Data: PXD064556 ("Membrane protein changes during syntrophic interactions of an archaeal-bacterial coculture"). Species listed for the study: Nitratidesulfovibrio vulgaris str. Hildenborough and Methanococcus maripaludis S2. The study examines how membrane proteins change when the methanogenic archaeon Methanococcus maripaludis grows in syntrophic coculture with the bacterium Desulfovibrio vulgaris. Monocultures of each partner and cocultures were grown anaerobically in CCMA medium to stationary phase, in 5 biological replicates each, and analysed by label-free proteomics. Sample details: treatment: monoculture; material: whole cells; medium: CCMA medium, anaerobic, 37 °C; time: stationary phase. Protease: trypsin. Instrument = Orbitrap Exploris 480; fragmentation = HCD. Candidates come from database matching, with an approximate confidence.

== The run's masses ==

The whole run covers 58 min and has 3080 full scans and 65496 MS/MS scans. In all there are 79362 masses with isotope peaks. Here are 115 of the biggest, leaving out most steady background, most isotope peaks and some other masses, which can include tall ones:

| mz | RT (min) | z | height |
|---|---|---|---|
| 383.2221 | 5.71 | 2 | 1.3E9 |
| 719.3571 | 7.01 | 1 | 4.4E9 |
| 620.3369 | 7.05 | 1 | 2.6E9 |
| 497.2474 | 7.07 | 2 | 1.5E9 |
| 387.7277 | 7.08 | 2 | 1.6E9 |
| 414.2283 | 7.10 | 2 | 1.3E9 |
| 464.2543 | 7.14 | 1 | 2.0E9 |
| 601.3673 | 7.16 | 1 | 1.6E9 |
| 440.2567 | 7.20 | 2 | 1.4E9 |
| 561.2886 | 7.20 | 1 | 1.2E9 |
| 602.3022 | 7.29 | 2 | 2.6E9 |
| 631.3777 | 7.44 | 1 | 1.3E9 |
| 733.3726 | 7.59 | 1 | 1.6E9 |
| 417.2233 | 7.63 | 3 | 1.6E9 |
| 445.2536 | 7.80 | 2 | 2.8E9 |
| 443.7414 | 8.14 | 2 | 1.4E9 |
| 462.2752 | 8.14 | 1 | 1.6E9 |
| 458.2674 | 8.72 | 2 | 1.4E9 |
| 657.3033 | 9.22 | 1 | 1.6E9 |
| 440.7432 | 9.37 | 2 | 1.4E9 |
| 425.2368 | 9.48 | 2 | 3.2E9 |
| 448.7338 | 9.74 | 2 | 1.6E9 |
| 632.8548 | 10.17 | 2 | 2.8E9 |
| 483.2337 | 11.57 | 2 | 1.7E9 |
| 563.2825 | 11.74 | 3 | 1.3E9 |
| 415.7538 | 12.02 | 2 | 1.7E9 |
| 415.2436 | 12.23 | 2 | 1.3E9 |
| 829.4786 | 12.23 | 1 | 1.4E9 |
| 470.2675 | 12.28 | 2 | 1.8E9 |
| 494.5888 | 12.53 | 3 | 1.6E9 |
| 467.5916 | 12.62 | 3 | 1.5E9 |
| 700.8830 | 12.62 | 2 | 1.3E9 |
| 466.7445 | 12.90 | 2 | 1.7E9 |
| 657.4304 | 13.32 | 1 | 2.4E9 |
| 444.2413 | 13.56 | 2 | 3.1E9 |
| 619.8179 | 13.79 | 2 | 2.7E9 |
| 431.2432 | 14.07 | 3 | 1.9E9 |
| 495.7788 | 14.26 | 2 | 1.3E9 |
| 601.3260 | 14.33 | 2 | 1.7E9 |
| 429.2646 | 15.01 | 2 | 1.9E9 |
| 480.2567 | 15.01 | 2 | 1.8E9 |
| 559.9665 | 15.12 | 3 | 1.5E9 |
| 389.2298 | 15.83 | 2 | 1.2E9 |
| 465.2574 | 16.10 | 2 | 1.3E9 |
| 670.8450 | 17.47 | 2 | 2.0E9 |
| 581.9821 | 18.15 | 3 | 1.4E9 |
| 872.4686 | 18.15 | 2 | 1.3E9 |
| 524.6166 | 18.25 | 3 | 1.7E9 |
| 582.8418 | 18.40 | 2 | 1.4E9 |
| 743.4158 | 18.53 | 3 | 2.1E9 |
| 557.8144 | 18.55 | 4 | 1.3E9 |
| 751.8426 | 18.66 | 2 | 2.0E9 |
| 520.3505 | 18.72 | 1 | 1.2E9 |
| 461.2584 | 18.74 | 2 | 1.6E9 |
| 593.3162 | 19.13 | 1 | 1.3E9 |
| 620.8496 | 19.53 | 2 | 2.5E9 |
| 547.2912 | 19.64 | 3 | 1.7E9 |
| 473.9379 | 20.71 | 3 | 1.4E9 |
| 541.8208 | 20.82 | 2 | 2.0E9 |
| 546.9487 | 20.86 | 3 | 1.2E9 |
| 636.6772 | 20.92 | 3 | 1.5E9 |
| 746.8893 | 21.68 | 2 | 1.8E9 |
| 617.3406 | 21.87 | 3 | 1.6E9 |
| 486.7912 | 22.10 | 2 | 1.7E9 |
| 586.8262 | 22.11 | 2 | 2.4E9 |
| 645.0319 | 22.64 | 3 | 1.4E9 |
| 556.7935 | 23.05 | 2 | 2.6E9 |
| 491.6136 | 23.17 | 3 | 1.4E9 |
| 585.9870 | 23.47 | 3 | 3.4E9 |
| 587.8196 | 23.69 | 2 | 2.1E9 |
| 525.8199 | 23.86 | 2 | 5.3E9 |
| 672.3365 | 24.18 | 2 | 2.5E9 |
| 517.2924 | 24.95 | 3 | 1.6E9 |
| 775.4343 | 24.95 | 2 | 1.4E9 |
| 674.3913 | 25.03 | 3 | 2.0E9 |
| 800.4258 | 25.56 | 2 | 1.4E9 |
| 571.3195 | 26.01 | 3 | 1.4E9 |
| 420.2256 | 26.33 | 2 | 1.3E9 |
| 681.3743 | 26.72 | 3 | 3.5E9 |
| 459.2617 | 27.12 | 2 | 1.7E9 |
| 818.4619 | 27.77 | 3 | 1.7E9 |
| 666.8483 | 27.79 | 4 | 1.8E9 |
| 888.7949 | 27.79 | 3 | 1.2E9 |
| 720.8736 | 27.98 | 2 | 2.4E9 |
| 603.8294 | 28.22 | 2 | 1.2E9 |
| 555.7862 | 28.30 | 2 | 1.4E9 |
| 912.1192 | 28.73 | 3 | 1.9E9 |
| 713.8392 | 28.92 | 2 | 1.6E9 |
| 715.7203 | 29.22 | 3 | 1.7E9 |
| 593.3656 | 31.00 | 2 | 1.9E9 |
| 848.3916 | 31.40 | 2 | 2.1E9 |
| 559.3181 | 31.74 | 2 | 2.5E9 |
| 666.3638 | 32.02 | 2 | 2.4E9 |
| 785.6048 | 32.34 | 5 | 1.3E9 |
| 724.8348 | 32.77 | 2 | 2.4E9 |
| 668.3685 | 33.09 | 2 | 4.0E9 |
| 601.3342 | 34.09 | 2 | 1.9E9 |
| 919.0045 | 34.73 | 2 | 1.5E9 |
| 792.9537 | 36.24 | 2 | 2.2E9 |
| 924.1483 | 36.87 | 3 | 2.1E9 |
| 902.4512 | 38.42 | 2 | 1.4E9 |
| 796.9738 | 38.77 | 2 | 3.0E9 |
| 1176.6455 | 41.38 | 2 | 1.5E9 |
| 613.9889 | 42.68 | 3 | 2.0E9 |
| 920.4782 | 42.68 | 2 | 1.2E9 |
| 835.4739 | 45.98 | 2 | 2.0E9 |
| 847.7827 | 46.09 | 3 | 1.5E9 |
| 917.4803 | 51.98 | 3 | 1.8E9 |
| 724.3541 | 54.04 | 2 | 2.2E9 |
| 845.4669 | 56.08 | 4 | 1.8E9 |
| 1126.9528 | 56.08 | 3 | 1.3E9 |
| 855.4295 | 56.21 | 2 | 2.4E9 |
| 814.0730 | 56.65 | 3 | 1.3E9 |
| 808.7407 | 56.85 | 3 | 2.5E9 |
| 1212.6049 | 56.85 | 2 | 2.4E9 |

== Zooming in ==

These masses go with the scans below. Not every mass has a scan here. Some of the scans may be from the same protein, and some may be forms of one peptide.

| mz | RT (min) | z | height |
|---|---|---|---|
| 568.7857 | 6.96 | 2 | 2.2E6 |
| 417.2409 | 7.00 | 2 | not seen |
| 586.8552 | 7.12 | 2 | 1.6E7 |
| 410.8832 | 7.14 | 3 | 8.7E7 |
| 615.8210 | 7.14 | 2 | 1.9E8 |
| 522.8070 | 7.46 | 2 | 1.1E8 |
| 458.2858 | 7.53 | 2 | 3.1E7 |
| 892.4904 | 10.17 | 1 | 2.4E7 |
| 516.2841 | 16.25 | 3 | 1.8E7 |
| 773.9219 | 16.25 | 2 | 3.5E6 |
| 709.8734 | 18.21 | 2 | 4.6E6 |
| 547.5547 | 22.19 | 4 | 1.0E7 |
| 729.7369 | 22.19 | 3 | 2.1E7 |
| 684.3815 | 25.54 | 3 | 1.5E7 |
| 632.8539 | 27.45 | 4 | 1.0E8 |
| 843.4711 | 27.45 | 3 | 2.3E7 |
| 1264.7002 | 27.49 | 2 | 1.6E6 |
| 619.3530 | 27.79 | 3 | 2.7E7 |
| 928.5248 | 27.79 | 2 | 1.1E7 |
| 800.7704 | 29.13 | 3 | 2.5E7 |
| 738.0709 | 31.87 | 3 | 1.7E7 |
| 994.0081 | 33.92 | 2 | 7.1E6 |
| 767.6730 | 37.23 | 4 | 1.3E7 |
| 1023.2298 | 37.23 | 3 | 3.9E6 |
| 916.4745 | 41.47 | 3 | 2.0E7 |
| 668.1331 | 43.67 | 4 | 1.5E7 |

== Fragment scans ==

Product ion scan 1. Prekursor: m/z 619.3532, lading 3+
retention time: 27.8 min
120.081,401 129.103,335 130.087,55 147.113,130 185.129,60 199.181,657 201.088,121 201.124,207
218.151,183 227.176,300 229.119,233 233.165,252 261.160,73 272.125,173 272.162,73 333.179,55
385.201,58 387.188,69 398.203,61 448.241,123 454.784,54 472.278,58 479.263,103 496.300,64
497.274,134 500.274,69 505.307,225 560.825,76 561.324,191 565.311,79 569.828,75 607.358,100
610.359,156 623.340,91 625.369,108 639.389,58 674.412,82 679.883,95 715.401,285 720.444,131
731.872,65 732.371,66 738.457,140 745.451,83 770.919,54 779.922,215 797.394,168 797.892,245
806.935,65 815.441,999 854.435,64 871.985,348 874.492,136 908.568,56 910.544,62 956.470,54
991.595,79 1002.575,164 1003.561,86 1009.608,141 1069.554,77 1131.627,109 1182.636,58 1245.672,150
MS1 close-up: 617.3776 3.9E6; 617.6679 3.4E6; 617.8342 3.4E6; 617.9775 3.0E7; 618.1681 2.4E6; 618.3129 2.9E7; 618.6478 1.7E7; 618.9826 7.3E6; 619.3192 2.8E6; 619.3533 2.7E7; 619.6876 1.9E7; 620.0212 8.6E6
Peak identities:
* 815.441 = y15++
* 199.181 = a2
* 871.985 = y16++
* 129.103 = y1-H2O
* 227.176 = b2
* 715.401 = y13++
* 779.922 = y14++
* 201.124 = y2-NH3
* 561.324 = y5
* 218.151 = y2
* 272.125 = internal AEA
* 1245.672 = y11
* 874.492 = y8
* 147.113 = y1
* 448.241 = y4
* 201.088 = internal AE
* 1131.627 = y10
* 679.883 = y12++
* 623.340 = y11++
* 745.451 = y7
* 674.412 = y6
* 272.162 = y5-H2O++
* 387.188 = internal EKE
* 806.935 = y15-NH3++
* 185.129 = internal LA
* 1182.636 = b11
* 130.087 = y1-NH3
* 770.919 = y14-H2O++
Sequence: ILAEALNEKEAILTEAK
Estimated probability: 99%
Other candidates: -
Source protein: A-type ATP synthase subunit E (atpE, Q6LYF0)

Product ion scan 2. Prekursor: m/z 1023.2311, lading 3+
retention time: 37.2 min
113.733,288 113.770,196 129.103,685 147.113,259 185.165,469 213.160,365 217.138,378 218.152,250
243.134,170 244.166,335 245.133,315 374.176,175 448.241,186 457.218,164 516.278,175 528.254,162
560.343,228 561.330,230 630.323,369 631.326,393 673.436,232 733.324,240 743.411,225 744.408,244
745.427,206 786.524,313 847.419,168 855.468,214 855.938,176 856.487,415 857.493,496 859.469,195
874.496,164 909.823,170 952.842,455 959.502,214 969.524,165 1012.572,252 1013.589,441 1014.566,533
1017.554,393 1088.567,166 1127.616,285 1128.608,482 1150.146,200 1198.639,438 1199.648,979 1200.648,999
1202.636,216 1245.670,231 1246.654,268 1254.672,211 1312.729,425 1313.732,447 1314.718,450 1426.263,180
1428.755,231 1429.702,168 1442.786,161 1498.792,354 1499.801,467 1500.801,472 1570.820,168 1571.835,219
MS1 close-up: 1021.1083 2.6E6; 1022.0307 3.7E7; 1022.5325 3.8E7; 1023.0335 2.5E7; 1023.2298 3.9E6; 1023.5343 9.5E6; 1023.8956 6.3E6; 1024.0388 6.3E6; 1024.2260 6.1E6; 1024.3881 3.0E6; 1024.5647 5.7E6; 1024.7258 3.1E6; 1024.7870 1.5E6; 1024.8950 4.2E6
Relative to scan 1, this peptide measures about 1211.63 Da heavier. Recurring here: that scan's y1, y2, y4, y5, y8 and y11.
Peak identities:
* 129.103 = y1-H2O
* 185.165 = a2
* 856.487 = y8-H2O
* 1017.554 = parent-NH3+++
* 213.160 = b2
* 147.113 = y1
* 218.152 = y2
* 1245.670 = y11
* 561.330 = y5
* 855.468 = b16++
* 448.241 = y4
* 1088.567 = b20-H2O++
* 874.496 = y8
Sequence: IVEDANKNAEKILAEALNEKEAILTEAK
Estimated probability: 90%
Other candidates: -
Source protein: A-type ATP synthase subunit E (atpE, Q6LYF0)
Probably co-isolated: MLETAGEIADGVLINASNPK, 2+, precursor 1022.02. Ions: y2 244.166, b2 245.133, b3 374.176, y5 516.278, y6 630.323, y7 743.411, y11 1127.616

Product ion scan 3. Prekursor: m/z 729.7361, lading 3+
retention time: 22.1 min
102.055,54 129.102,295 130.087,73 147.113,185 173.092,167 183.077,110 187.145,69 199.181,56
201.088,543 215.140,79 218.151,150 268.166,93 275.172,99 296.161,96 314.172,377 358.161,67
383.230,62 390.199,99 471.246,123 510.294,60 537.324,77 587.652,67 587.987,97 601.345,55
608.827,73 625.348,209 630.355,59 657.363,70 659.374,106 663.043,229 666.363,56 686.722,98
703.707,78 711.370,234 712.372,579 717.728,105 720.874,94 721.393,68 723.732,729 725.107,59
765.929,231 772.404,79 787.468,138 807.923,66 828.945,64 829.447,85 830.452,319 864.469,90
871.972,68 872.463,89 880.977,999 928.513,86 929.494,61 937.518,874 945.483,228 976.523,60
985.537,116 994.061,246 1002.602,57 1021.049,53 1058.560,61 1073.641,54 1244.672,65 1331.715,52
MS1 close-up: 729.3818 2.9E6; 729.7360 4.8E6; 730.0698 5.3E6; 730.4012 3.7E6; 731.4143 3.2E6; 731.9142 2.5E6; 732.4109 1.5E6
Peak identities:
* 880.977 = y16++
* 937.518 = y17++
* 723.732 = parent-H2O+++
* 201.088 = b2
* 314.172 = b3
* 830.452 = y15++
* 129.102 = y1-H2O
* 994.061 = y18++
* 765.929 = y14++
* 663.043 = y18+++
* 625.348 = y17+++
* 147.113 = y1
* 173.092 = a2
* 218.151 = y2
* 787.468 = y7
* 183.077 = b2-H2O
* 659.374 = y6
* 686.722 = y19+++
* 296.161 = b3-H2O
* 872.463 = y16-NH3++
* 928.513 = y17-H2O++
* 829.447 = b15++
* 215.140 = internal LT
* 537.324 = y10++
* 130.087 = y1-NH3
* 657.363 = y12-H2O++
* 187.145 = internal LT-CO
* 871.972 = y16-H2O++
* 976.523 = b18-H2O++
* 510.294 = b5-H2O
* 1002.602 = y9
* 666.363 = y12++
* 102.055 = a1
* 1073.641 = y10
* 1021.049 = b19++
* 1331.715 = y12
Sequence: EAILTEAKEEASKKEQAIAK
Estimated probability: 99%
Other candidates: -
Source protein: A-type ATP synthase subunit E (atpE, Q6LYF0)

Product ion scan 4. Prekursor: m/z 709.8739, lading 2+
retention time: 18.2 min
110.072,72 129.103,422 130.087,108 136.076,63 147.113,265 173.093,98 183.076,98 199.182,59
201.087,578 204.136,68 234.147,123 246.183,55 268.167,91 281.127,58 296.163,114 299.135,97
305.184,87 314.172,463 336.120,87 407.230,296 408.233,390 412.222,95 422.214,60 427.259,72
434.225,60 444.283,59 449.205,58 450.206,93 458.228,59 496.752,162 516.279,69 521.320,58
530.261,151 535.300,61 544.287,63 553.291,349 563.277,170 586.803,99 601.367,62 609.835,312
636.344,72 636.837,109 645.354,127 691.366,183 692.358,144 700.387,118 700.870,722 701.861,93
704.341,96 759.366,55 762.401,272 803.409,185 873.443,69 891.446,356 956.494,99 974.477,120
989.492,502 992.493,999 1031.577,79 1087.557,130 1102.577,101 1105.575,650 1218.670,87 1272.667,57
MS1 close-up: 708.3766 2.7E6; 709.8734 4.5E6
Compared with scan 3, this peptide measures about 768.45 Da lighter. The peaks in common include scan 3's b2, b3 and y1. Moved by the same mass, divided by the ion's charge: that scan's y9 to 234.147 (y2 here), y10 to 305.184 (y3 here), y16++ to 496.752 (y9++ here), y17++ to 553.291 (y10++ here), y18++ to 609.835 (y11++ here).
Peak identities:
* 992.493 = y9
* 700.870 = parent-H2O++
* 1105.575 = y10
* 201.087 = b2
* 314.172 = b3
* 129.103 = y1-H2O
* 891.446 = y8
* 553.291 = y10++
* 609.835 = y11++
* 762.401 = y7
* 147.113 = y1
* 691.366 = y6
* 563.277 = y5
* 496.752 = y9++
* 1087.557 = y10-H2O
* 645.354 = y12++
* 234.147 = y2
* 974.477 = y9-H2O
* 296.163 = b3-H2O
* 636.837 = y12-NH3++
* 130.087 = y1-NH3
* 183.076 = b2-H2O
* 173.093 = a2
* 305.184 = y3
* 1218.670 = y11
* 427.259 = b4
* 636.344 = y12-H2O++
* 873.443 = y8-H2O
* 544.287 = y10-H2O++
* 434.225 = y4
* 458.228 = internal EAKE
* 1272.667 = y12-NH3
Sequence: EAILTEAKEEASK
Estimated probability: 99%
Other candidates: -
Source protein: A-type ATP synthase subunit E (atpE, Q6LYF0)

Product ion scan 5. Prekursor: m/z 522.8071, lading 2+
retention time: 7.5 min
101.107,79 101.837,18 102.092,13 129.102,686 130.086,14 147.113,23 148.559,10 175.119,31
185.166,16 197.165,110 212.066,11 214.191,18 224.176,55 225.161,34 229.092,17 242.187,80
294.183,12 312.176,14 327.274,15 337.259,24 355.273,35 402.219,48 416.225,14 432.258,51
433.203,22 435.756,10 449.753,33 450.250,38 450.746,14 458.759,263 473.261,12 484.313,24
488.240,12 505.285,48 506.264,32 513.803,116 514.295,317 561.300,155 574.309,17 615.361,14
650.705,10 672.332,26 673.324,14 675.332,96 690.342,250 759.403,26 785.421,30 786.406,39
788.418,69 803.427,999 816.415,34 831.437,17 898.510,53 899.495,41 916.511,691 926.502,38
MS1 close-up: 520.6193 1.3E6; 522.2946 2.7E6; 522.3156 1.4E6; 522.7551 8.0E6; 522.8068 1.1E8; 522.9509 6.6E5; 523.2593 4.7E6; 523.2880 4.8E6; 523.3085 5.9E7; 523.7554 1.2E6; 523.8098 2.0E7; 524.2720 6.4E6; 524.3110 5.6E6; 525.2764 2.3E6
Peak identities:
* 803.427 = y6
* 916.511 = y7
* 129.102 = y1-H2O
* 514.295 = parent-NH3++
* 458.759 = y7++
* 690.342 = y5
* 561.300 = y4
* 513.803 = parent-H2O++
* 242.187 = b2
* 101.107 = a1
* 224.176 = b2-H2O
* 432.258 = y3
* 402.219 = y6++
* 786.406 = y6-NH3
* 450.250 = y7-NH3++
* 355.273 = b3
* 225.161 = b2-NH3
* 449.753 = b7++
* 785.421 = y6-H2O
* 672.332 = y5-H2O
* 484.313 = b4
* 337.259 = b3-H2O
* 147.113 = y1
* 214.191 = a2
* 327.274 = a3
* 130.086 = y1-NH3
Sequence: KLLEEREK
Estimated probability: 99%
Other candidates: -
Source protein: A-type ATP synthase subunit E (atpE, Q6LYF0)

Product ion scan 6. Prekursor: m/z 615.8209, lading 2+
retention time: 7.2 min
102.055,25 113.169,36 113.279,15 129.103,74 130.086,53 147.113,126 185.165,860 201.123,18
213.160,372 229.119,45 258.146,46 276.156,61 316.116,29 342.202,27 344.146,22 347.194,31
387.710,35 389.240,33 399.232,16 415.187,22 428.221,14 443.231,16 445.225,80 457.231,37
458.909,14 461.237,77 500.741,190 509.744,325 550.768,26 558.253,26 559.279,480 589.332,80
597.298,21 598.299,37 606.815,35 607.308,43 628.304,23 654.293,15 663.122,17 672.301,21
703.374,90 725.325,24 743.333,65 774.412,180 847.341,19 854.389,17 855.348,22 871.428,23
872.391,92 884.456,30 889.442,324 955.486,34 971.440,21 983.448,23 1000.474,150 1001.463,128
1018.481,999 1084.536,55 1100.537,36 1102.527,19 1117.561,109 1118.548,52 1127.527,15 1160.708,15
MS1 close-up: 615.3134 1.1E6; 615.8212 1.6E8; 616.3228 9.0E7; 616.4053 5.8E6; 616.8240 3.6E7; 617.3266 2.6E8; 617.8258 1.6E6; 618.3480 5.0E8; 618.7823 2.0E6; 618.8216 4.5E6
Peak identities:
* 1018.481 = y9
* 185.165 = a2
* 559.279 = y10++
* 213.160 = b2
* 509.744 = y9++
* 889.442 = y8
* 500.741 = y9-H2O++
* 774.412 = y7
* 1000.474 = y9-H2O
* 1001.463 = y9-NH3
* 147.113 = y1
* 1117.561 = y10
* 703.374 = y6
* 589.332 = y5
* 445.225 = y8++
* 461.237 = y4
* 129.103 = y1-H2O
* 276.156 = y2
* 1084.536 = b10
* 130.086 = y1-NH3
* 258.146 = y2-H2O
* 229.119 = internal VE
* 607.308 = parent-NH3++
* 457.231 = b4
* 387.710 = y7++
* 606.815 = parent-H2O++
* 955.486 = b9
* 347.194 = y3
* 884.456 = b8
* 316.116 = internal EDA
* 342.202 = b3
* 550.768 = y10-NH3++
* 102.055 = E immonium
* 871.428 = y8-H2O
* 344.146 = internal VED
* 201.123 = internal VE-CO
* 443.231 = y4-H2O
Sequence: IVEDANKNAEK
Estimated probability: 99%
Other candidates: -
Source protein: A-type ATP synthase subunit E (atpE, Q6LYF0)

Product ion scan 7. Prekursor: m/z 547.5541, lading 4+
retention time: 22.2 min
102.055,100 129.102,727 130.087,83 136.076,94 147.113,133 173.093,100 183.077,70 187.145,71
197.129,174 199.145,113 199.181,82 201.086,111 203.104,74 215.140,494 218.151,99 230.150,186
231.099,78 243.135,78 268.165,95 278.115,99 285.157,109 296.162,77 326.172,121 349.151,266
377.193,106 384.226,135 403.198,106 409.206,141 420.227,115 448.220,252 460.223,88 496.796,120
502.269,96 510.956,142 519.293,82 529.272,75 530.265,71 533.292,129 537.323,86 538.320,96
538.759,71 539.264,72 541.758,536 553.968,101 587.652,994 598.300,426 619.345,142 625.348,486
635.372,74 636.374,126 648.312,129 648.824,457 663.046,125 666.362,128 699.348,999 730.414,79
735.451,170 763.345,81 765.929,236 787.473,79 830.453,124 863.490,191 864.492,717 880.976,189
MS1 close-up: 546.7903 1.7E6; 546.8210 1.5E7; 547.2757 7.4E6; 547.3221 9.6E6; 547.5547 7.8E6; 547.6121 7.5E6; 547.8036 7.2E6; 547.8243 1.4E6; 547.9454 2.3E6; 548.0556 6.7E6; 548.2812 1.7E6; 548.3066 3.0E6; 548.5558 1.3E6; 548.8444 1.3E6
Same neutral mass as scan 3, in a different charge state and at about the same time. Recurring here: scan 3's y7, y10++, y12++, y14++, y15++, y16++, y17+++ and y18+++.
Peak identities:
* 587.652 = y16+++
* 129.102 = y1-H2O
* 625.348 = y17+++
* 765.929 = y14++
* 880.976 = y16++
* 510.956 = y14+++
* 384.226 = internal QAIA
* 147.113 = y1
* 666.362 = y12++
* 663.046 = y18+++
* 830.453 = y15++
* 420.227 = b8-NH3++
* 201.086 = b2
* 553.968 = y15+++
* 173.093 = a2
* 102.055 = a1
* 218.151 = y2
* 537.323 = y10++
* 130.087 = y1-NH3
* 730.414 = y13++
* 787.473 = y7
* 296.162 = b3-H2O
* 183.077 = b2-H2O
Sequence: EAILTEAKEEASKKEQAIAK
Estimated probability: 99%
Other candidates: -
Source protein: A-type ATP synthase subunit E (atpE, Q6LYF0)

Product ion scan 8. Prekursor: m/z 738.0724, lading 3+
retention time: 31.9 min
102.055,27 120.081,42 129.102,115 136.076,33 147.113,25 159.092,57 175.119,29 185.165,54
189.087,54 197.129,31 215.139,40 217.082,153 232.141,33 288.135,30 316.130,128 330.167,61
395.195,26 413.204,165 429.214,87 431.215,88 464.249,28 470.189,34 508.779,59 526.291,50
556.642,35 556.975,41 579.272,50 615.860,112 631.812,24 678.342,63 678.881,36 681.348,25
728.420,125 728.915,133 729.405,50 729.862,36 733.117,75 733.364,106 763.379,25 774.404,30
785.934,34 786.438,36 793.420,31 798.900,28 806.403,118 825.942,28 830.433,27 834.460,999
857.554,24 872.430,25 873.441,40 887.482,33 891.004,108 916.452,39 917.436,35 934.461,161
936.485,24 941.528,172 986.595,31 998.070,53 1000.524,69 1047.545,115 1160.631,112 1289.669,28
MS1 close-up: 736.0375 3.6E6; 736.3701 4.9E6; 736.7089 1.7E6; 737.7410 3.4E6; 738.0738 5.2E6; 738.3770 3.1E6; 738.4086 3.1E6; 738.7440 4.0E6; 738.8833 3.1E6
Peak identities:
* 834.460 = y15++
* 941.528 = y17++
* 413.204 = b4-H2O
* 217.082 = b2
* 728.915 = y13++ M+1
* 728.420 = y13++
* 891.004 = y16++
* 431.215 = b4
* 330.167 = b3
* 189.087 = a2
* 998.070 = y18++
* 526.291 = b5-H2O
* 215.139 = internal LT
* 786.438 = y14++ M+1
* 678.881 = y12++
* 785.934 = y14++
* 232.141 = y2
* 197.129 = internal LT-H2O
* 175.119 = y1
* 825.942 = y15-NH3++
* 102.055 = E immonium
Sequence: SELTLPDVSQTVIITRPEGR with an M+1 precursor
Estimated probability: 90%
Other candidates: -
Probably co-isolated: WELLQQVDTSTR, 2+, precursor 738.38. Ions: b2 316.130, b3 429.214, y4 464.249, y5 579.272, y6 678.342, y7 806.403, y8 934.461, y9 1047.545, y10 1160.631, y11 1289.669

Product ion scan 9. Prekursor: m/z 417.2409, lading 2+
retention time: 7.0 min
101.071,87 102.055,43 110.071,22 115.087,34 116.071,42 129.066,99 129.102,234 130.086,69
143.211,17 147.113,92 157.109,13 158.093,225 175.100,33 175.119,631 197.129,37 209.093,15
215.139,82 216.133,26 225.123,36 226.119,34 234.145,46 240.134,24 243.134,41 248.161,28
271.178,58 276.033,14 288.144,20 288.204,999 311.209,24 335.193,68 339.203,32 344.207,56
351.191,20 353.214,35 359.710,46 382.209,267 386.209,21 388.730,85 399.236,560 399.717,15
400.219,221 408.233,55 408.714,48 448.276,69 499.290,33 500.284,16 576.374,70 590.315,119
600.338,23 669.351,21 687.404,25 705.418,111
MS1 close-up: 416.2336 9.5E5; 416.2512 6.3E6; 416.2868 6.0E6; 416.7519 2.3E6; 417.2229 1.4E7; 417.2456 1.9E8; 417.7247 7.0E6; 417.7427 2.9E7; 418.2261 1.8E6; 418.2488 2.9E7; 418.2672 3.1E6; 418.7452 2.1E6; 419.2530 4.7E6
Peak identities:
* 129.102 = y1-H2O
* 705.418 = y6
* 129.066 = b2
* 147.113 = y1
* 101.071 = a2
* 388.730 = y7++
* 576.374 = y5
* 130.086 = y1-NH3
* 448.276 = y4
* 335.193 = y3
* 344.207 = y6-H2O++
* 408.233 = parent-H2O++
* 234.145 = y2
* 102.055 = E immonium
* 353.214 = y6++
* 499.290 = b5
* 216.133 = y2-H2O
* 687.404 = y6-H2O
* 600.338 = b6
* 386.209 = b4
* 669.351 = b7-H2O
Sequence: GAEKITSK
Estimated probability: 99%
Other candidates: -
Source protein: A-type ATP synthase subunit E (atpE, Q6LYF0)

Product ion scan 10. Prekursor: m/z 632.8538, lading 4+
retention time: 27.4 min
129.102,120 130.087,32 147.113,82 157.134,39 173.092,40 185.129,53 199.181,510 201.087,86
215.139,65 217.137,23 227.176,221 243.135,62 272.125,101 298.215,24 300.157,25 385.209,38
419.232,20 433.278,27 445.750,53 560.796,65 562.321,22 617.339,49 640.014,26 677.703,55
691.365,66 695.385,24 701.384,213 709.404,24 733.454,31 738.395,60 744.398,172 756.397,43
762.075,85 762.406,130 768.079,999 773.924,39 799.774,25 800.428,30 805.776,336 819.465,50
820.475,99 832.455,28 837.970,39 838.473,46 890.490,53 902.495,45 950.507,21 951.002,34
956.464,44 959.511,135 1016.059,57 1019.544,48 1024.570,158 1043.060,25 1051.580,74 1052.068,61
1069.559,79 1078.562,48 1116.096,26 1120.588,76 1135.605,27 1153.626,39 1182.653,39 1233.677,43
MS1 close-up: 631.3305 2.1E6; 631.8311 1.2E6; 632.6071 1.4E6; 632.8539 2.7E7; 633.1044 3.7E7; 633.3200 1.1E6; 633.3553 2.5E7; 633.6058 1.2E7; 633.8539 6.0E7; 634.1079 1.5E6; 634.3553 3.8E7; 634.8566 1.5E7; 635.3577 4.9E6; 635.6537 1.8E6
Against scan 1, this peptide measures about 672.35 Da heavier. Recurring here: that scan's b2, b11 and y1. Shifted by that mass, divided by the ion's charge: scan 1's y2 to 890.490 (y8 here), y4 to 1120.588 (y10 here), y5 to 1233.677 (y11 here), y11++ to 959.511 (y17++ here), y12++ to 1016.059 (y18++ here).
Peak identities:
* 768.079 = y21+++
* 199.181 = a2
* 805.776 = y22+++
* 227.176 = b2
* 701.384 = y19+++
* 744.398 = y20+++
* 959.511 = y17++
* 129.102 = y1-H2O
* 272.125 = internal AEA
* 201.087 = internal AE
* 147.113 = y1
* 1120.588 = y10
* 1051.580 = y19++
* 691.365 = y6
* 215.139 = internal LT
* 560.796 = y10++
* 1016.059 = y18++
* 677.703 = y18+++
* 445.750 = y8++
* 890.490 = y8
* 185.129 = internal LA
* 819.465 = y7
* 617.339 = y11++
* 1019.544 = y9
* 838.473 = y15++ M+1
* 902.495 = y16++
* 1233.677 = y11
* 173.092 = internal AE-CO
* 773.924 = y14++
* 157.134 = internal LA-CO
* 1182.653 = b11
* 837.970 = y15++
* 385.209 = internal LAEA
* 951.002 = y17-NH3++
* 130.087 = y1-NH3
* 433.278 = y4
* 1116.096 = y20++
* 640.014 = y17+++
* 1043.060 = y19-NH3++
* 298.215 = b3
* 709.404 = y13++
* 562.321 = y5
* 950.507 = y17-H2O++
Sequence: ILAEALNEKEAILTEAKEEASKK
Estimated probability: 99%
Other candidates: -
Source protein: A-type ATP synthase subunit E (atpE, Q6LYF0)

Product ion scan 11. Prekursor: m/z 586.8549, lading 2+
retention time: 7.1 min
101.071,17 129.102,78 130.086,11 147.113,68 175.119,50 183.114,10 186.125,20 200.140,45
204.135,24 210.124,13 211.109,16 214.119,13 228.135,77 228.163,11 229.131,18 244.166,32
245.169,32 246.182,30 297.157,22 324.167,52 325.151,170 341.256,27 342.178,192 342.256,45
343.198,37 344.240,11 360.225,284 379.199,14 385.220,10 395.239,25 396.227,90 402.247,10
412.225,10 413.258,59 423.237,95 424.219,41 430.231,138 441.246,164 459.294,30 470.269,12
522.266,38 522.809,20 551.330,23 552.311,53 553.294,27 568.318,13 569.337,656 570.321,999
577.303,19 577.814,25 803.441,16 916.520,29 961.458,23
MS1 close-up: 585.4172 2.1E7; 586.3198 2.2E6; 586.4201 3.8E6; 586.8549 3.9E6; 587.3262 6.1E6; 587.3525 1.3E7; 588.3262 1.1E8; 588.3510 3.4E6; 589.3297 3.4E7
Compared with scan 5, the neutral mass is about 128.10 Da heavier. The peaks in common include that scan's y1, y6 and y7. Moved by the same mass, divided by the ion's charge: that scan's y7++ to 522.809 (y8++ here).
Peak identities:
* 129.102 = y1-H2O
* 147.113 = y1
* 916.520 = y7
* 522.809 = y8++
* 803.441 = y6
* 130.086 = y1-NH3
Sequence: KKLLEEREK
Estimated probability: 70%
Other candidates: -
Source protein: A-type ATP synthase subunit E (atpE, Q6LYF0), if the peptide is right

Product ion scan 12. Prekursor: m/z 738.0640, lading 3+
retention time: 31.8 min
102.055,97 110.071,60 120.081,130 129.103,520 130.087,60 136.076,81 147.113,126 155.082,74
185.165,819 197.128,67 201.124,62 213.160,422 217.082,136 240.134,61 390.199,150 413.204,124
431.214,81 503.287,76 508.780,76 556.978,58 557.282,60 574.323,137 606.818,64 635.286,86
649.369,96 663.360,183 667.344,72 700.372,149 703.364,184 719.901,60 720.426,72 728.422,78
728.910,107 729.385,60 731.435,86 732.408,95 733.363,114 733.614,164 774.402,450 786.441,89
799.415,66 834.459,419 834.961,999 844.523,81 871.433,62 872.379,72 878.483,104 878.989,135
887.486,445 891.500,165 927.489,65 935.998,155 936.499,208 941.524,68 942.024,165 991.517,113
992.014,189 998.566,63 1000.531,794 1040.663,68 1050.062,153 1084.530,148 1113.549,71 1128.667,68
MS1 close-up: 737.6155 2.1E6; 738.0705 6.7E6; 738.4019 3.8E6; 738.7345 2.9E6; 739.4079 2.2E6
Compared with scan 6, this peptide measures about 981.54 Da heavier. Shared peaks include that scan's b2, b10 and y1. Shifted by that mass, divided by the ion's charge: scan 6's y7++ to 878.483 (y16++ here), y8++ to 935.998 (y17++ here), y9++ to 1000.531 (y18++ here), y10++ to 1050.062 (y19++ here).
Peak identities:
* 185.165 = a2
* 1000.531 = y18++
* 129.103 = y1-H2O
* 774.402 = y7
* 887.486 = y8
* 213.160 = b2
* 834.459 = y15-NH3++
* 936.499 = y17++ M+1
* 992.014 = y18-NH3++
* 703.364 = y6
* 663.360 = b12++
* 935.998 = y17++
* 1050.062 = y19++
* 390.199 = y3
* 700.372 = y19+++
* 1084.530 = b10
* 574.323 = y5
* 878.989 = y16++ M+1
* 147.113 = y1
* 991.517 = y18-H2O++
* 878.483 = y16++
* 102.055 = E immonium
* 503.287 = y4
* 1128.667 = y10
* 927.489 = y17-NH3++
* 606.818 = b11++
* 719.901 = b13++
* 130.087 = y1-NH3
Sequence: IVEDANKNAEKILAEALNEK
Estimated probability: 90%
Other candidates: -
Source protein: A-type ATP synthase subunit E (atpE, Q6LYF0)

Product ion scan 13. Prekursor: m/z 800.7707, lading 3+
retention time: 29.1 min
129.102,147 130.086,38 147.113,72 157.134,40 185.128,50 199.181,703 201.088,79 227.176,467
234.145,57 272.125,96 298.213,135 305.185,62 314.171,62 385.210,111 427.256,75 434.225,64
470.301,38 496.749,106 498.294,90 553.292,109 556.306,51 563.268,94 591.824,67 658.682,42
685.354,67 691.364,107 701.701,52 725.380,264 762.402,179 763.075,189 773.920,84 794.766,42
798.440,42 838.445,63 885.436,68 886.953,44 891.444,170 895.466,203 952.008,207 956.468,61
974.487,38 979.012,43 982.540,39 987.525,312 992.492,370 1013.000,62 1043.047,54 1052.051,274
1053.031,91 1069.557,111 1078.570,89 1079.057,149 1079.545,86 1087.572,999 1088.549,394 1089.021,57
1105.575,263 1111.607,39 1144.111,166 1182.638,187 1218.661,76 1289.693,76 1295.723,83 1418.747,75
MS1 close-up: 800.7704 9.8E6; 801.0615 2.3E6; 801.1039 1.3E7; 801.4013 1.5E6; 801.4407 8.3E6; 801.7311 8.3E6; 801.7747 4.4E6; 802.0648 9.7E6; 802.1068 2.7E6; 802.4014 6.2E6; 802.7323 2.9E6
Relative to scan 10, this peptide measures about 128.10 Da lighter. Recurring here: that scan's b2, b3, b11 and y1. Moved by the same mass: that scan's y4 to 305.185 (y3 here), y5 to 434.225 (y4 here), y6 to 563.268 (y5 here), y7 to 691.364 (y6 here), y8 to 762.402 (y7 here).
Peak identities:
* 1087.572 = y20++
* 199.181 = a2
* 227.176 = b2
* 1088.549 = y10-NH3
* 992.492 = y9
* 987.525 = y18++
* 1052.051 = y19++
* 725.380 = y20+++
* 1105.575 = y10
* 952.008 = y17++
* 895.466 = y16++
* 763.075 = y21+++
* 1182.638 = b11
* 762.402 = y7
* 891.444 = y8
* 1144.111 = y21++
* 1079.057 = y20-NH3++
* 129.102 = y1-H2O
* 298.213 = b3
* 385.210 = internal LAEA
* 553.292 = y10++
* 691.364 = y6
* 496.749 = y9++
* 272.125 = internal AEA
* 563.268 = y5
* 498.294 = b5
* 1078.570 = y20-H2O++
* 773.920 = y14++
* 1295.723 = b12
* 201.088 = internal AE
* 1218.661 = y11
* 1289.693 = y12
* 1418.747 = y13
* 427.256 = b4
* 147.113 = y1
* 591.824 = b11++
* 434.225 = y4
* 838.445 = y15++
* 305.185 = y3
* 314.171 = internal LAE
* 234.145 = y2
* 1043.047 = y19-H2O++
* 701.701 = y19+++
* 556.306 = b10++
* 185.128 = internal LA
* 886.953 = y16-NH3++
* 979.012 = y18-NH3++
* 794.766 = parent-H2O+++
* 157.134 = internal LA-CO
* 1111.607 = b10
* 130.086 = y1-NH3
* 470.301 = a5
* 974.487 = y9-H2O
Sequence: ILAEALNEKEAILTEAKEEASK
Estimated probability: 99%
Other candidates: -
Source protein: A-type ATP synthase subunit E (atpE, Q6LYF0)

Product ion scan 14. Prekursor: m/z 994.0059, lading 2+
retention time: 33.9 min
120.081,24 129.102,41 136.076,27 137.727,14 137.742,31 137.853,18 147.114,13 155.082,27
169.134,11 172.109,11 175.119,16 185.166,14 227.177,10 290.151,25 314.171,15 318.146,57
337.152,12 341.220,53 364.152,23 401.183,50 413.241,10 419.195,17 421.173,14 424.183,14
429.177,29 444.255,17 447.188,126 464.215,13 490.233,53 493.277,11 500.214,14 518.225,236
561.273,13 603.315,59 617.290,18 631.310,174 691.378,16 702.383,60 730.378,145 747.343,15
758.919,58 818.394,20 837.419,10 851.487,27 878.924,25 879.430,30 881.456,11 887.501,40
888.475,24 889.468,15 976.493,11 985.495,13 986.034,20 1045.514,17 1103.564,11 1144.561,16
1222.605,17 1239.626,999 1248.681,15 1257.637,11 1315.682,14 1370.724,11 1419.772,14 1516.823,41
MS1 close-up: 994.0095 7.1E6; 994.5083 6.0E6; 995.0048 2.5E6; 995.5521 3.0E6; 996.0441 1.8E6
Peak identities: no assignments
Sequence: not identified

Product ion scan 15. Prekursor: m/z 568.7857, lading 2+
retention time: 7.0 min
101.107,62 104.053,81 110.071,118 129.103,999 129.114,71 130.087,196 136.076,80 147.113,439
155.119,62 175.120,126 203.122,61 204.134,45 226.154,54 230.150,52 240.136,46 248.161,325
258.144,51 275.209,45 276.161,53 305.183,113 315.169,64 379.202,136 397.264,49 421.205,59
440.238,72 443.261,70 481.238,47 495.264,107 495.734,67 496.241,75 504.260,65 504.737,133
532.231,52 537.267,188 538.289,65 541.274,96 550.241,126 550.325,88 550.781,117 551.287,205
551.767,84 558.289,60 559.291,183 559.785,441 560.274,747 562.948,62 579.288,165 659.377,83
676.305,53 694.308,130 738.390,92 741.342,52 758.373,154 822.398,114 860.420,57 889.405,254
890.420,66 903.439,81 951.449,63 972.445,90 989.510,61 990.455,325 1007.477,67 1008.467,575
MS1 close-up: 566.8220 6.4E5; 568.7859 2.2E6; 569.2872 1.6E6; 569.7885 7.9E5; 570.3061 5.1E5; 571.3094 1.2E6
Peak identities:
* 129.103 = y1-H2O
* 560.274 = parent-NH3++
* 1008.467 = y9
* 559.785 = parent-H2O++
* 147.113 = y1
* 248.161 = y2
* 990.455 = b9
* 889.405 = b8
* 130.087 = y1-NH3
* 579.288 = y5
* 758.373 = b7
* 379.202 = y3
* 504.737 = y9++
* 694.308 = y6
* 822.398 = y7
* 972.445 = b9-H2O
* 104.053 = M immonium
* 443.261 = b4
* 495.734 = b9++
* 315.169 = b3
* 951.449 = y8
* 101.107 = a1
* 558.289 = b5
* 676.305 = y6-H2O
* 741.342 = b7-NH3
* 230.150 = y2-H2O
* 258.144 = internal EK
* 240.136 = internal EK-H2O
Sequence: KGEKDAEMTK
Estimated probability: 99%
Other candidates: -
Source protein: A-type ATP synthase subunit E (atpE, Q6LYF0)

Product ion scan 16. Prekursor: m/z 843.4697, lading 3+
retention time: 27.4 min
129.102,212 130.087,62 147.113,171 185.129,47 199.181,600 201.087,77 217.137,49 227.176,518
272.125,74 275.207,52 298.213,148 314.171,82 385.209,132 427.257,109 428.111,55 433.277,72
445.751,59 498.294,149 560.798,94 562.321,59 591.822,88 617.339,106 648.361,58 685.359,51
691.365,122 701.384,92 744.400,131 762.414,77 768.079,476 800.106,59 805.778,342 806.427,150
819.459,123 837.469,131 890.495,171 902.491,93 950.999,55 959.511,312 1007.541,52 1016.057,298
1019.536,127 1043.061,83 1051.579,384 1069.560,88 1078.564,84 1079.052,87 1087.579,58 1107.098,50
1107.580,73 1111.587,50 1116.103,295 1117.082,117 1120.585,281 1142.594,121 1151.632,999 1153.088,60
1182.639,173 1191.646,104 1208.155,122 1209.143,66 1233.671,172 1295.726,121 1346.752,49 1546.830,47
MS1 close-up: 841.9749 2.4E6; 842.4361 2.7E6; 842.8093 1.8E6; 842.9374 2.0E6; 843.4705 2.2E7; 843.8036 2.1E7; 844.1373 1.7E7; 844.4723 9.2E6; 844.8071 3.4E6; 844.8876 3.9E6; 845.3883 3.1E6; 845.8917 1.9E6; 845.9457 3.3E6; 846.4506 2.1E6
The same neutral mass as scan 10, at another charge and at about the same time. Shared peaks include that scan's y16++, y17++, y18++, y19++, y20++, y20+++, y21+++ and y22+++.
Peak identities:
* 199.181 = a2
* 227.176 = b2
* 768.079 = y21+++
* 1051.579 = y19++
* 805.778 = y22+++
* 959.511 = y17++
* 1016.057 = y18++
* 1116.103 = y20++
* 1120.585 = y10
* 129.102 = y1-H2O
* 1182.639 = b11
* 1233.671 = y11
* 890.495 = y8
* 147.113 = y1
* 498.294 = b5
* 298.213 = b3
* 385.209 = internal LAEA
* 744.400 = y20+++
* 837.469 = parent-H2O+++
* 1019.536 = y9
* 819.459 = y7
* 691.365 = y6
* 1208.155 = y22++
* 1295.726 = b12
* 427.257 = b4
* 617.339 = y11++
* 1191.646 = b22++
* 560.798 = y10++
* 902.491 = y16++
* 591.822 = b11++
* 1043.061 = y19-NH3++
* 314.171 = internal LAE
* 201.087 = internal AE
* 272.125 = internal AEA
* 1107.580 = y20-NH3++
* 433.277 = y4
* 130.087 = y1-NH3
* 562.321 = y5
* 445.751 = y8++
* 648.361 = b12++
* 950.999 = y17-NH3++
* 275.207 = y2
* 1007.541 = y18-NH3++
* 1107.098 = y20-H2O++
* 1346.752 = y12
* 185.129 = internal LA
* 1546.830 = y14
Sequence: ILAEALNEKEAILTEAKEEASKK
Estimated probability: 99%
Other candidates: -
Source protein: A-type ATP synthase subunit E (atpE, Q6LYF0)

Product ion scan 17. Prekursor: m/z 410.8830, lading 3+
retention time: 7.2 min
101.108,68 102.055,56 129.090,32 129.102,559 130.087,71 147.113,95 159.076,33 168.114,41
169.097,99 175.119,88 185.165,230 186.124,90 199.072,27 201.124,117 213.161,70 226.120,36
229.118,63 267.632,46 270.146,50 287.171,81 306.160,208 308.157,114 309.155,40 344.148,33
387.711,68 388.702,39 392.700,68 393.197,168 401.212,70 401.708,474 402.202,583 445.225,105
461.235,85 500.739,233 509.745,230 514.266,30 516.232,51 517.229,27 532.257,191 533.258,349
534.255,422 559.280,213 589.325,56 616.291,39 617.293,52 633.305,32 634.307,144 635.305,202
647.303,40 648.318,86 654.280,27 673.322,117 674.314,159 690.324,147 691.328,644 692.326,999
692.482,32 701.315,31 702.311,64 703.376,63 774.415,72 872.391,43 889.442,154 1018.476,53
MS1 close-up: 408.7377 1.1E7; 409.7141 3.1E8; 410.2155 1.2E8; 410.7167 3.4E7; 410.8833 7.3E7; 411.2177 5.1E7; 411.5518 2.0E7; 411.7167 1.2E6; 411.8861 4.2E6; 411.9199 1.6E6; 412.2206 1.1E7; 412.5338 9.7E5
Same neutral mass as scan 6, at another charge and at about the same time. The peaks in common include scan 6's y6, y7, y7++, y8, y8++, y9, y9++ and y10++.
Peak identities:
* 129.102 = y1-H2O
* 534.255 = b10-NH3++
* 500.739 = y9-H2O++
* 185.165 = a2
* 509.745 = y9++
* 559.280 = y10++
* 889.442 = y8
* 445.225 = y8++
* 147.113 = y1
* 461.235 = y4
* 774.415 = y7
* 130.087 = y1-NH3
* 213.161 = b2
* 387.711 = y7++
* 101.108 = K immonium
* 703.376 = y6
* 102.055 = E immonium
* 1018.476 = y9
* 344.148 = internal VED
Sequence: IVEDANKNAEK
Estimated probability: 99%
Other candidates: -
Source protein: A-type ATP synthase subunit E (atpE, Q6LYF0)
Probably co-isolated: KGTPEMR, 2+, precursor 409.71. Ions: y1 175.119, b2 186.124, b3 287.171, y2 306.160, y4 532.257, y5 633.305, y6 690.324

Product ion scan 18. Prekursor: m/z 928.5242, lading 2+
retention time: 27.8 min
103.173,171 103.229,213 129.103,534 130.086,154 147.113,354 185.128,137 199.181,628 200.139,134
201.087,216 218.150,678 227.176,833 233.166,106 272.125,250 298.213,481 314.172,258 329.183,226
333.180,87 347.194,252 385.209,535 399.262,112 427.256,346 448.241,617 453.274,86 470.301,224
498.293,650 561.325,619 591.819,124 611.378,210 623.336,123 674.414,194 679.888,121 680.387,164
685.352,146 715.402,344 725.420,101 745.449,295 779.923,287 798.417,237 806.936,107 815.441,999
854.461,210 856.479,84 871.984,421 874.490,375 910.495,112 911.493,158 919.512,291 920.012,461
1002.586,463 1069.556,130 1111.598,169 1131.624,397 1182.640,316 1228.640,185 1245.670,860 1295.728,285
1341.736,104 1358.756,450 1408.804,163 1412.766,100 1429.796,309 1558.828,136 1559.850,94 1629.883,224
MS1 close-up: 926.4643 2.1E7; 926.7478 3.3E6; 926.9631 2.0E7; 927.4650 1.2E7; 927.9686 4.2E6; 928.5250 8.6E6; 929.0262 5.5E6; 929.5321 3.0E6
The same neutral mass as scan 1, in a different charge state and at about the same time. Recurring here: that scan's y10, y11, y11++, y12++, y13++, y14++, y15++ and y16++.
Peak identities:
* 815.441 = y15++
* 1245.670 = y11
* 227.176 = b2
* 218.150 = y2
* 498.293 = b5
* 199.181 = a2
* 561.325 = y5
* 448.241 = y4
* 385.209 = internal LAEA
* 129.103 = y1-H2O
* 298.213 = b3
* 1002.586 = y9
* 920.012 = parent-NH3++
* 1358.756 = y12
* 871.984 = y16++
* 1131.624 = y10
* 874.490 = y8
* 147.113 = y1
* 427.256 = b4
* 715.402 = y13++
* 1182.640 = b11
* 1429.796 = y13
* 745.449 = y7
* 919.512 = parent-H2O++
* 779.923 = y14++
* 1295.728 = b12
* 314.172 = internal LAE
* 347.194 = y3
* 272.125 = internal AEA
* 329.183 = y3-H2O
* 1629.883 = y15
* 470.301 = a5
* 201.087 = internal AE
* 854.461 = b8
* 611.378 = b6
* 674.414 = y6
* 1228.640 = y11-NH3
* 1111.598 = b10
* 680.387 = y12++ M+1
* 1408.804 = b13
* 130.086 = y1-NH3
* 185.128 = internal LA
* 1558.828 = y14
* 200.139 = y2-H2O
* 591.819 = b11++
* 623.336 = y11++
* 679.888 = y12++
* 399.262 = a4
* 1341.736 = y12-NH3
* 725.420 = b7
* 1412.766 = y13-NH3
* 856.479 = y8-H2O
Sequence: ILAEALNEKEAILTEAK
Estimated probability: 99%
Other candidates: -
Source protein: A-type ATP synthase subunit E (atpE, Q6LYF0)

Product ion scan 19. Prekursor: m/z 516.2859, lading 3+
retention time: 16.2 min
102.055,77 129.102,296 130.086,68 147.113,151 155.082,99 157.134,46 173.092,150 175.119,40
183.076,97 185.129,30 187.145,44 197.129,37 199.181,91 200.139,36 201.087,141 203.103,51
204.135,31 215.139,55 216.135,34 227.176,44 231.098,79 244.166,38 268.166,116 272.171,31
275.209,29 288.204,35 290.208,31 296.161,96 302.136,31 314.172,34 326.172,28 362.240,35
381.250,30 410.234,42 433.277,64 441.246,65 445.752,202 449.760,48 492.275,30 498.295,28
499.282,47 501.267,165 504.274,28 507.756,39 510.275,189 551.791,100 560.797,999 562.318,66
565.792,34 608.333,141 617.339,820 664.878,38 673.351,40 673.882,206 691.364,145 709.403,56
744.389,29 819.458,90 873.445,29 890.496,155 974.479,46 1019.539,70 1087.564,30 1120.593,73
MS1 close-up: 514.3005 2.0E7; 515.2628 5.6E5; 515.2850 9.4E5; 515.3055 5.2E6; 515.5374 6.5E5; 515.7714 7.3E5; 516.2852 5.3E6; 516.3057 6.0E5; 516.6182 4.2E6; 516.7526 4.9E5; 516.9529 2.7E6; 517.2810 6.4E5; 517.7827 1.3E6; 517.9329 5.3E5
Compared with scan 4, the neutral mass is about 128.10 Da heavier. Shared peaks include scan 4's b2, b3 and y1. Moved by the same mass: scan 4's y2 to 362.240 (y3 here), y3 to 433.277 (y4 here), y4 to 562.318 (y5 here), y5 to 691.364 (y6 here), y6 to 819.458 (y7 here).
Peak identities:
* 560.797 = y10++
* 617.339 = y11++
* 129.102 = y1-H2O
* 673.882 = y12++
* 445.752 = y8++
* 510.275 = y9++
* 501.267 = y9-H2O++
* 890.496 = y8
* 147.113 = y1
* 173.092 = a2
* 691.364 = y6
* 608.333 = y11-H2O++
* 201.087 = b2
* 551.791 = y10-H2O++
* 183.076 = b2-H2O
* 296.161 = b3-H2O
* 199.181 = internal IL-CO
* 819.458 = y7
* 231.098 = internal TE
* 102.055 = a1
* 1120.593 = y10
* 1019.539 = y9
* 130.086 = y1-NH3
* 562.318 = y5
* 433.277 = y4
* 709.403 = y13++
* 215.139 = internal LT
* 203.103 = internal TE-CO
* 157.134 = internal AI-CO
* 187.145 = internal LT-CO
* 227.176 = internal IL
* 410.234 = y7++
* 673.351 = y6-H2O
* 664.878 = y12-H2O++
* 197.129 = internal LT-H2O
* 200.139 = internal AK
* 362.240 = y3
* 314.172 = b3
* 216.135 = internal SK
* 302.136 = internal TEA
* 185.129 = internal AI
* 275.209 = y2
Sequence: EAILTEAKEEASKK
Estimated probability: 99%
Other candidates: -
Source protein: A-type ATP synthase subunit E (atpE, Q6LYF0)

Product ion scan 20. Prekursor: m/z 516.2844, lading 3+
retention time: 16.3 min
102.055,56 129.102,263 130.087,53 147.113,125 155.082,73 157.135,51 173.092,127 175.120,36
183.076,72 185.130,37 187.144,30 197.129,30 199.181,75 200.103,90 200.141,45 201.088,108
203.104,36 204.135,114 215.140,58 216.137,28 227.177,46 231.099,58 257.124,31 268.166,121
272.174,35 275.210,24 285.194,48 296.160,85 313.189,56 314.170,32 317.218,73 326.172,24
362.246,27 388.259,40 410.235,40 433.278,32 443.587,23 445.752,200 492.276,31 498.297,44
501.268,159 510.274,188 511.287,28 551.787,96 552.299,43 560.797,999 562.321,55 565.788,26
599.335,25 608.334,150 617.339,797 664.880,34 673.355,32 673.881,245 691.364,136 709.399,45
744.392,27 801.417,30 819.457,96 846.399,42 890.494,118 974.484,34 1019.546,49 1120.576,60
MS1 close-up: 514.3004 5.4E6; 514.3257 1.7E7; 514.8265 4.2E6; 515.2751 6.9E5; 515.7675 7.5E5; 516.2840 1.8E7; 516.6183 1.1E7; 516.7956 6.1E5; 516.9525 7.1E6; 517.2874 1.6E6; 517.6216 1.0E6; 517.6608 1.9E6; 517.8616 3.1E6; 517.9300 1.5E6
The same precursor as scan 19 and at about the same time. Recurring here: that scan's y8++, y9, y9++, y10, y10++, y11++, y12++ and y13++.
Peak identities:
* 560.797 = y10++
* 617.339 = y11++
* 129.102 = y1-H2O
* 673.881 = y12++
* 445.752 = y8++
* 510.274 = y9++
* 501.268 = y9-H2O++
* 608.334 = y11-H2O++
* 691.364 = y6
* 173.092 = a2
* 147.113 = y1
* 890.494 = y8
* 201.088 = b2
* 819.457 = y7
* 551.787 = y10-H2O++
* 296.160 = b3-H2O
* 199.181 = internal IL-CO
* 183.076 = b2-H2O
* 1120.576 = y10
* 215.140 = internal LT
* 231.099 = internal TE
* 102.055 = a1
* 562.321 = y5
* 130.087 = y1-NH3
* 157.135 = internal AI-CO
* 1019.546 = y9
* 227.177 = internal IL
* 709.399 = y13++
* 200.141 = internal AK
* 410.235 = y7++
* 185.130 = internal AI
* 203.104 = internal TE-CO
* 664.880 = y12-H2O++
* 673.355 = y6-H2O
* 433.278 = y4
* 314.170 = b3
* 187.144 = internal LT-CO
* 197.129 = internal LT-H2O
* 216.137 = internal SK
* 275.210 = y2
Sequence: EAILTEAKEEASKK
Estimated probability: 99%
Other candidates: -
Source protein: A-type ATP synthase subunit E (atpE, Q6LYF0)

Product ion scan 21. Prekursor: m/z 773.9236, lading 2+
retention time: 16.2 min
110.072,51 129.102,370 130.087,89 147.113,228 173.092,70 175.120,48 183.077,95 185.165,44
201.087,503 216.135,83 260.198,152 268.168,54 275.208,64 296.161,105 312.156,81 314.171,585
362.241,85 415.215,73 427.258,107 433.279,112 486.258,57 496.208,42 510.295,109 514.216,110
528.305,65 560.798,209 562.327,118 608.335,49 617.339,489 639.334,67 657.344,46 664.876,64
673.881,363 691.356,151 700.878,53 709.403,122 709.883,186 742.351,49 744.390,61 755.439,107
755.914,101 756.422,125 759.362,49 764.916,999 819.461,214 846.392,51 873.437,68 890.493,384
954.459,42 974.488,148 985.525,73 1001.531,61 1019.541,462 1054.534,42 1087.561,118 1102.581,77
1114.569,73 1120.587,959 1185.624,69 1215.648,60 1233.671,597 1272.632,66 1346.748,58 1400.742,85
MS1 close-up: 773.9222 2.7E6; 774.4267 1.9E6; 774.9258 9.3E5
The same neutral mass as scan 20, in a different charge state and at about the same time. The peaks in common include scan 20's y7, y8, y9, y10, y10++, y11++, y12++ and y13++.
Peak identities:
* 764.916 = parent-H2O++
* 1120.587 = y10
* 1233.671 = y11
* 314.171 = b3
* 201.087 = b2
* 617.339 = y11++
* 1019.541 = y9
* 890.493 = y8
* 129.102 = y1-H2O
* 673.881 = y12++
* 147.113 = y1
* 819.461 = y7
* 560.798 = y10++
* 691.356 = y6
* 709.403 = y13++
* 562.327 = y5
* 433.279 = y4
* 510.295 = b5-H2O
* 427.258 = b4
* 296.161 = b3-H2O
* 183.077 = b2-H2O
* 130.087 = y1-NH3
* 1400.742 = b13
* 362.241 = y3
* 216.135 = internal SK
* 1102.581 = y10-H2O
* 1114.569 = b10
* 985.525 = b9
* 173.092 = a2
* 639.334 = b6-H2O
* 1272.632 = b12
* 528.305 = b5
* 275.208 = y2
* 664.876 = y12-H2O++
* 1001.531 = y9-H2O
* 1215.648 = y11-H2O
* 1346.748 = y12
* 700.878 = b13++
* 608.335 = y11-H2O++
* 657.344 = b6
Sequence: EAILTEAKEEASKK
Estimated probability: 99%
Other candidates: -
Source protein: A-type ATP synthase subunit E (atpE, Q6LYF0)

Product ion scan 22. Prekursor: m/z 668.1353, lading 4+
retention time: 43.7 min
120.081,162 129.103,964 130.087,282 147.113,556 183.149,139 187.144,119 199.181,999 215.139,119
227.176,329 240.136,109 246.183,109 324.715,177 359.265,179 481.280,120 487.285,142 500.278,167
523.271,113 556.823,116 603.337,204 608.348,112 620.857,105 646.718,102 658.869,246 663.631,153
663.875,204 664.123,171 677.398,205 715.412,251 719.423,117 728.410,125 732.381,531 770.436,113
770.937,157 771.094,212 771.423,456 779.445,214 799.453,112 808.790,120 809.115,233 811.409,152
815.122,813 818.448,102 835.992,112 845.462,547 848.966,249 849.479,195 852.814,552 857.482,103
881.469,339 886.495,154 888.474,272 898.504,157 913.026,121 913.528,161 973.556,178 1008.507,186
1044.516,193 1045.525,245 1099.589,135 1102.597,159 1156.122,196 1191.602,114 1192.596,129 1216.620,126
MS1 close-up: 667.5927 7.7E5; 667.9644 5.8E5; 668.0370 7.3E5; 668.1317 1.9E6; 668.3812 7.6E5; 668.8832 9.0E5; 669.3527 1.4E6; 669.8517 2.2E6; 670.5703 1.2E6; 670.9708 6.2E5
Peak identities:
* 199.181 = a2
* 129.103 = y1-H2O
* 815.122 = y20+++
* 147.113 = y1
* 852.814 = y21+++
* 845.462 = y7
* 732.381 = y6
* 771.423 = b19+++ M+1
* 881.469 = b7-NH3
* 227.176 = b2
* 130.087 = y1-NH3
* 715.412 = y12++
* 848.966 = b14++
* 658.869 = y11++
* 779.445 = y13++
* 771.094 = b19+++
* 677.398 = b11++
* 603.337 = y5
* 663.875 = parent-NH3++++
* 1156.122 = b19++
* 359.265 = y3
* 973.556 = y8
* 664.123 = parent-NH3++++ M+1
* 500.278 = b8++
* 913.528 = b15++ M+1
* 1102.597 = y9
* 770.937 = y13-NH3++
* 898.504 = b7
* 886.495 = y15++
* 663.631 = parent-H2O++++
* 487.285 = y8++
* 913.026 = b15++
* 808.790 = b20+++
* 187.144 = internal TI-CO
* 215.139 = internal TI
* 556.823 = b9++
* 770.436 = y13-H2O++
* 835.992 = y14++
* 608.348 = y10++
* 246.183 = y2
* 620.857 = b10++
* 646.718 = b16+++
Sequence: LLEEREKTIQLTLEKLEEDLVK
Estimated probability: 99%
Other candidates: -
Source protein: A-type ATP synthase subunit E (atpE, Q6LYF0)

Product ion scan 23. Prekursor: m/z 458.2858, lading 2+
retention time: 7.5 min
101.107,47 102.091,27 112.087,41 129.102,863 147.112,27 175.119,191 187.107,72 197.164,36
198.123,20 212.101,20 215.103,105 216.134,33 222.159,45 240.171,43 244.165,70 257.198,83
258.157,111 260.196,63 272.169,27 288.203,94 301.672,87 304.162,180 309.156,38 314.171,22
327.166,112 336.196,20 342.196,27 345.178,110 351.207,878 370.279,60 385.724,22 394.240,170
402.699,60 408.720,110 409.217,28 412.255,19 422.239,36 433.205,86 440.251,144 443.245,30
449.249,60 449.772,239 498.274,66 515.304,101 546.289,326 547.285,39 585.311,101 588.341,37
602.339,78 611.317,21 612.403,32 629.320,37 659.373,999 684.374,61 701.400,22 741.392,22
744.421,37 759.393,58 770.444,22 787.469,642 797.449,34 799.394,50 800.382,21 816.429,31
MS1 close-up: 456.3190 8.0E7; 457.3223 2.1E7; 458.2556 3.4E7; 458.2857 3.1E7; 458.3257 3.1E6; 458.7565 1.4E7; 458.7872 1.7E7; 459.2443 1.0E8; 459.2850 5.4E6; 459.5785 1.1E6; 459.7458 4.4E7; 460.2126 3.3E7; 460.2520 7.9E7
Peak identities:
* 659.373 = y5
* 787.469 = y6
* 546.289 = y4
* 449.772 = parent-NH3++
* 175.119 = y1
* 304.162 = y2
* 394.240 = y6++
* 433.205 = y3
* 257.198 = b2
* 370.279 = b3
* 101.107 = a1
* 240.171 = b2-NH3
* 112.087 = R-NH3 immonium
* 612.403 = b5
* 385.724 = y6-NH3++
* 770.444 = y6-NH3
Sequence: KKLLEER
Estimated probability: 99%
Other candidates: -
Source protein: A-type ATP synthase subunit E (atpE, Q6LYF0)

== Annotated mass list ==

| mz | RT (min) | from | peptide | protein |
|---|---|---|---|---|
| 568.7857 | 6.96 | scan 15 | KGEKDAEMTK | atpE |
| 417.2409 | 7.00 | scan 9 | GAEKITSK | atpE |
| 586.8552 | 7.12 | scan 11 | KKLLEEREK (uncertain) | atpE, if the peptide is right |
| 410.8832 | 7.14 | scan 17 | IVEDANKNAEK | atpE |
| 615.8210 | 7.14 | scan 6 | IVEDANKNAEK | atpE |
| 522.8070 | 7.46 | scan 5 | KLLEEREK | atpE |
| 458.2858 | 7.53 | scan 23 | KKLLEER | atpE |
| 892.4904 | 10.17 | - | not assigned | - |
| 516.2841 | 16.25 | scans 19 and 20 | EAILTEAKEEASKK | atpE |
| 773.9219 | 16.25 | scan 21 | EAILTEAKEEASKK | atpE |
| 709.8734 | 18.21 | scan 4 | EAILTEAKEEASK | atpE |
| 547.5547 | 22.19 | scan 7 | EAILTEAKEEASKKEQAIAK | atpE |
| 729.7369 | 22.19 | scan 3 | EAILTEAKEEASKKEQAIAK | atpE |
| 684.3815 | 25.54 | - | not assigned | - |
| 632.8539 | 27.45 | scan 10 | ILAEALNEKEAILTEAKEEASKK | atpE |
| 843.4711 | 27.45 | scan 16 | ILAEALNEKEAILTEAKEEASKK | atpE |
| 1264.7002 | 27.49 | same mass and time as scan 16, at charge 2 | ILAEALNEKEAILTEAKEEASKK | atpE |
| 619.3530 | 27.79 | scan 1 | ILAEALNEKEAILTEAK | atpE |
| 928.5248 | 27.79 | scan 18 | ILAEALNEKEAILTEAK | atpE |
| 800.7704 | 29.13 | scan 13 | ILAEALNEKEAILTEAKEEASK | atpE |
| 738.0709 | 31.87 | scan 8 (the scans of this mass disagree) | SELTLPDVSQTVIITRPEGR with an M+1 precursor | - |
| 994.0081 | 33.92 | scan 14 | not assigned | - |
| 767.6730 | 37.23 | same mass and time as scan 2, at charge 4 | IVEDANKNAEKILAEALNEKEAILTEAK | atpE |
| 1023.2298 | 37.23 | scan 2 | IVEDANKNAEKILAEALNEKEAILTEAK | atpE |
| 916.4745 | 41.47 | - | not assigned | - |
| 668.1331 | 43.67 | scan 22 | LLEEREKTIQLTLEKLEEDLVK | atpE |

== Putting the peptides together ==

- Scans 1, 2, 3, 4, 5, 6, 7, 9, 10, 12, 13, 15, 16, 17, 18, 19, 20, 21, 22 and 23: 14 peptides of A-type ATP synthase subunit E (atpE, Q6LYF0). These scans cover residues 2-59 and 72-95 of its 203 residues. Scan 11 may belong here too.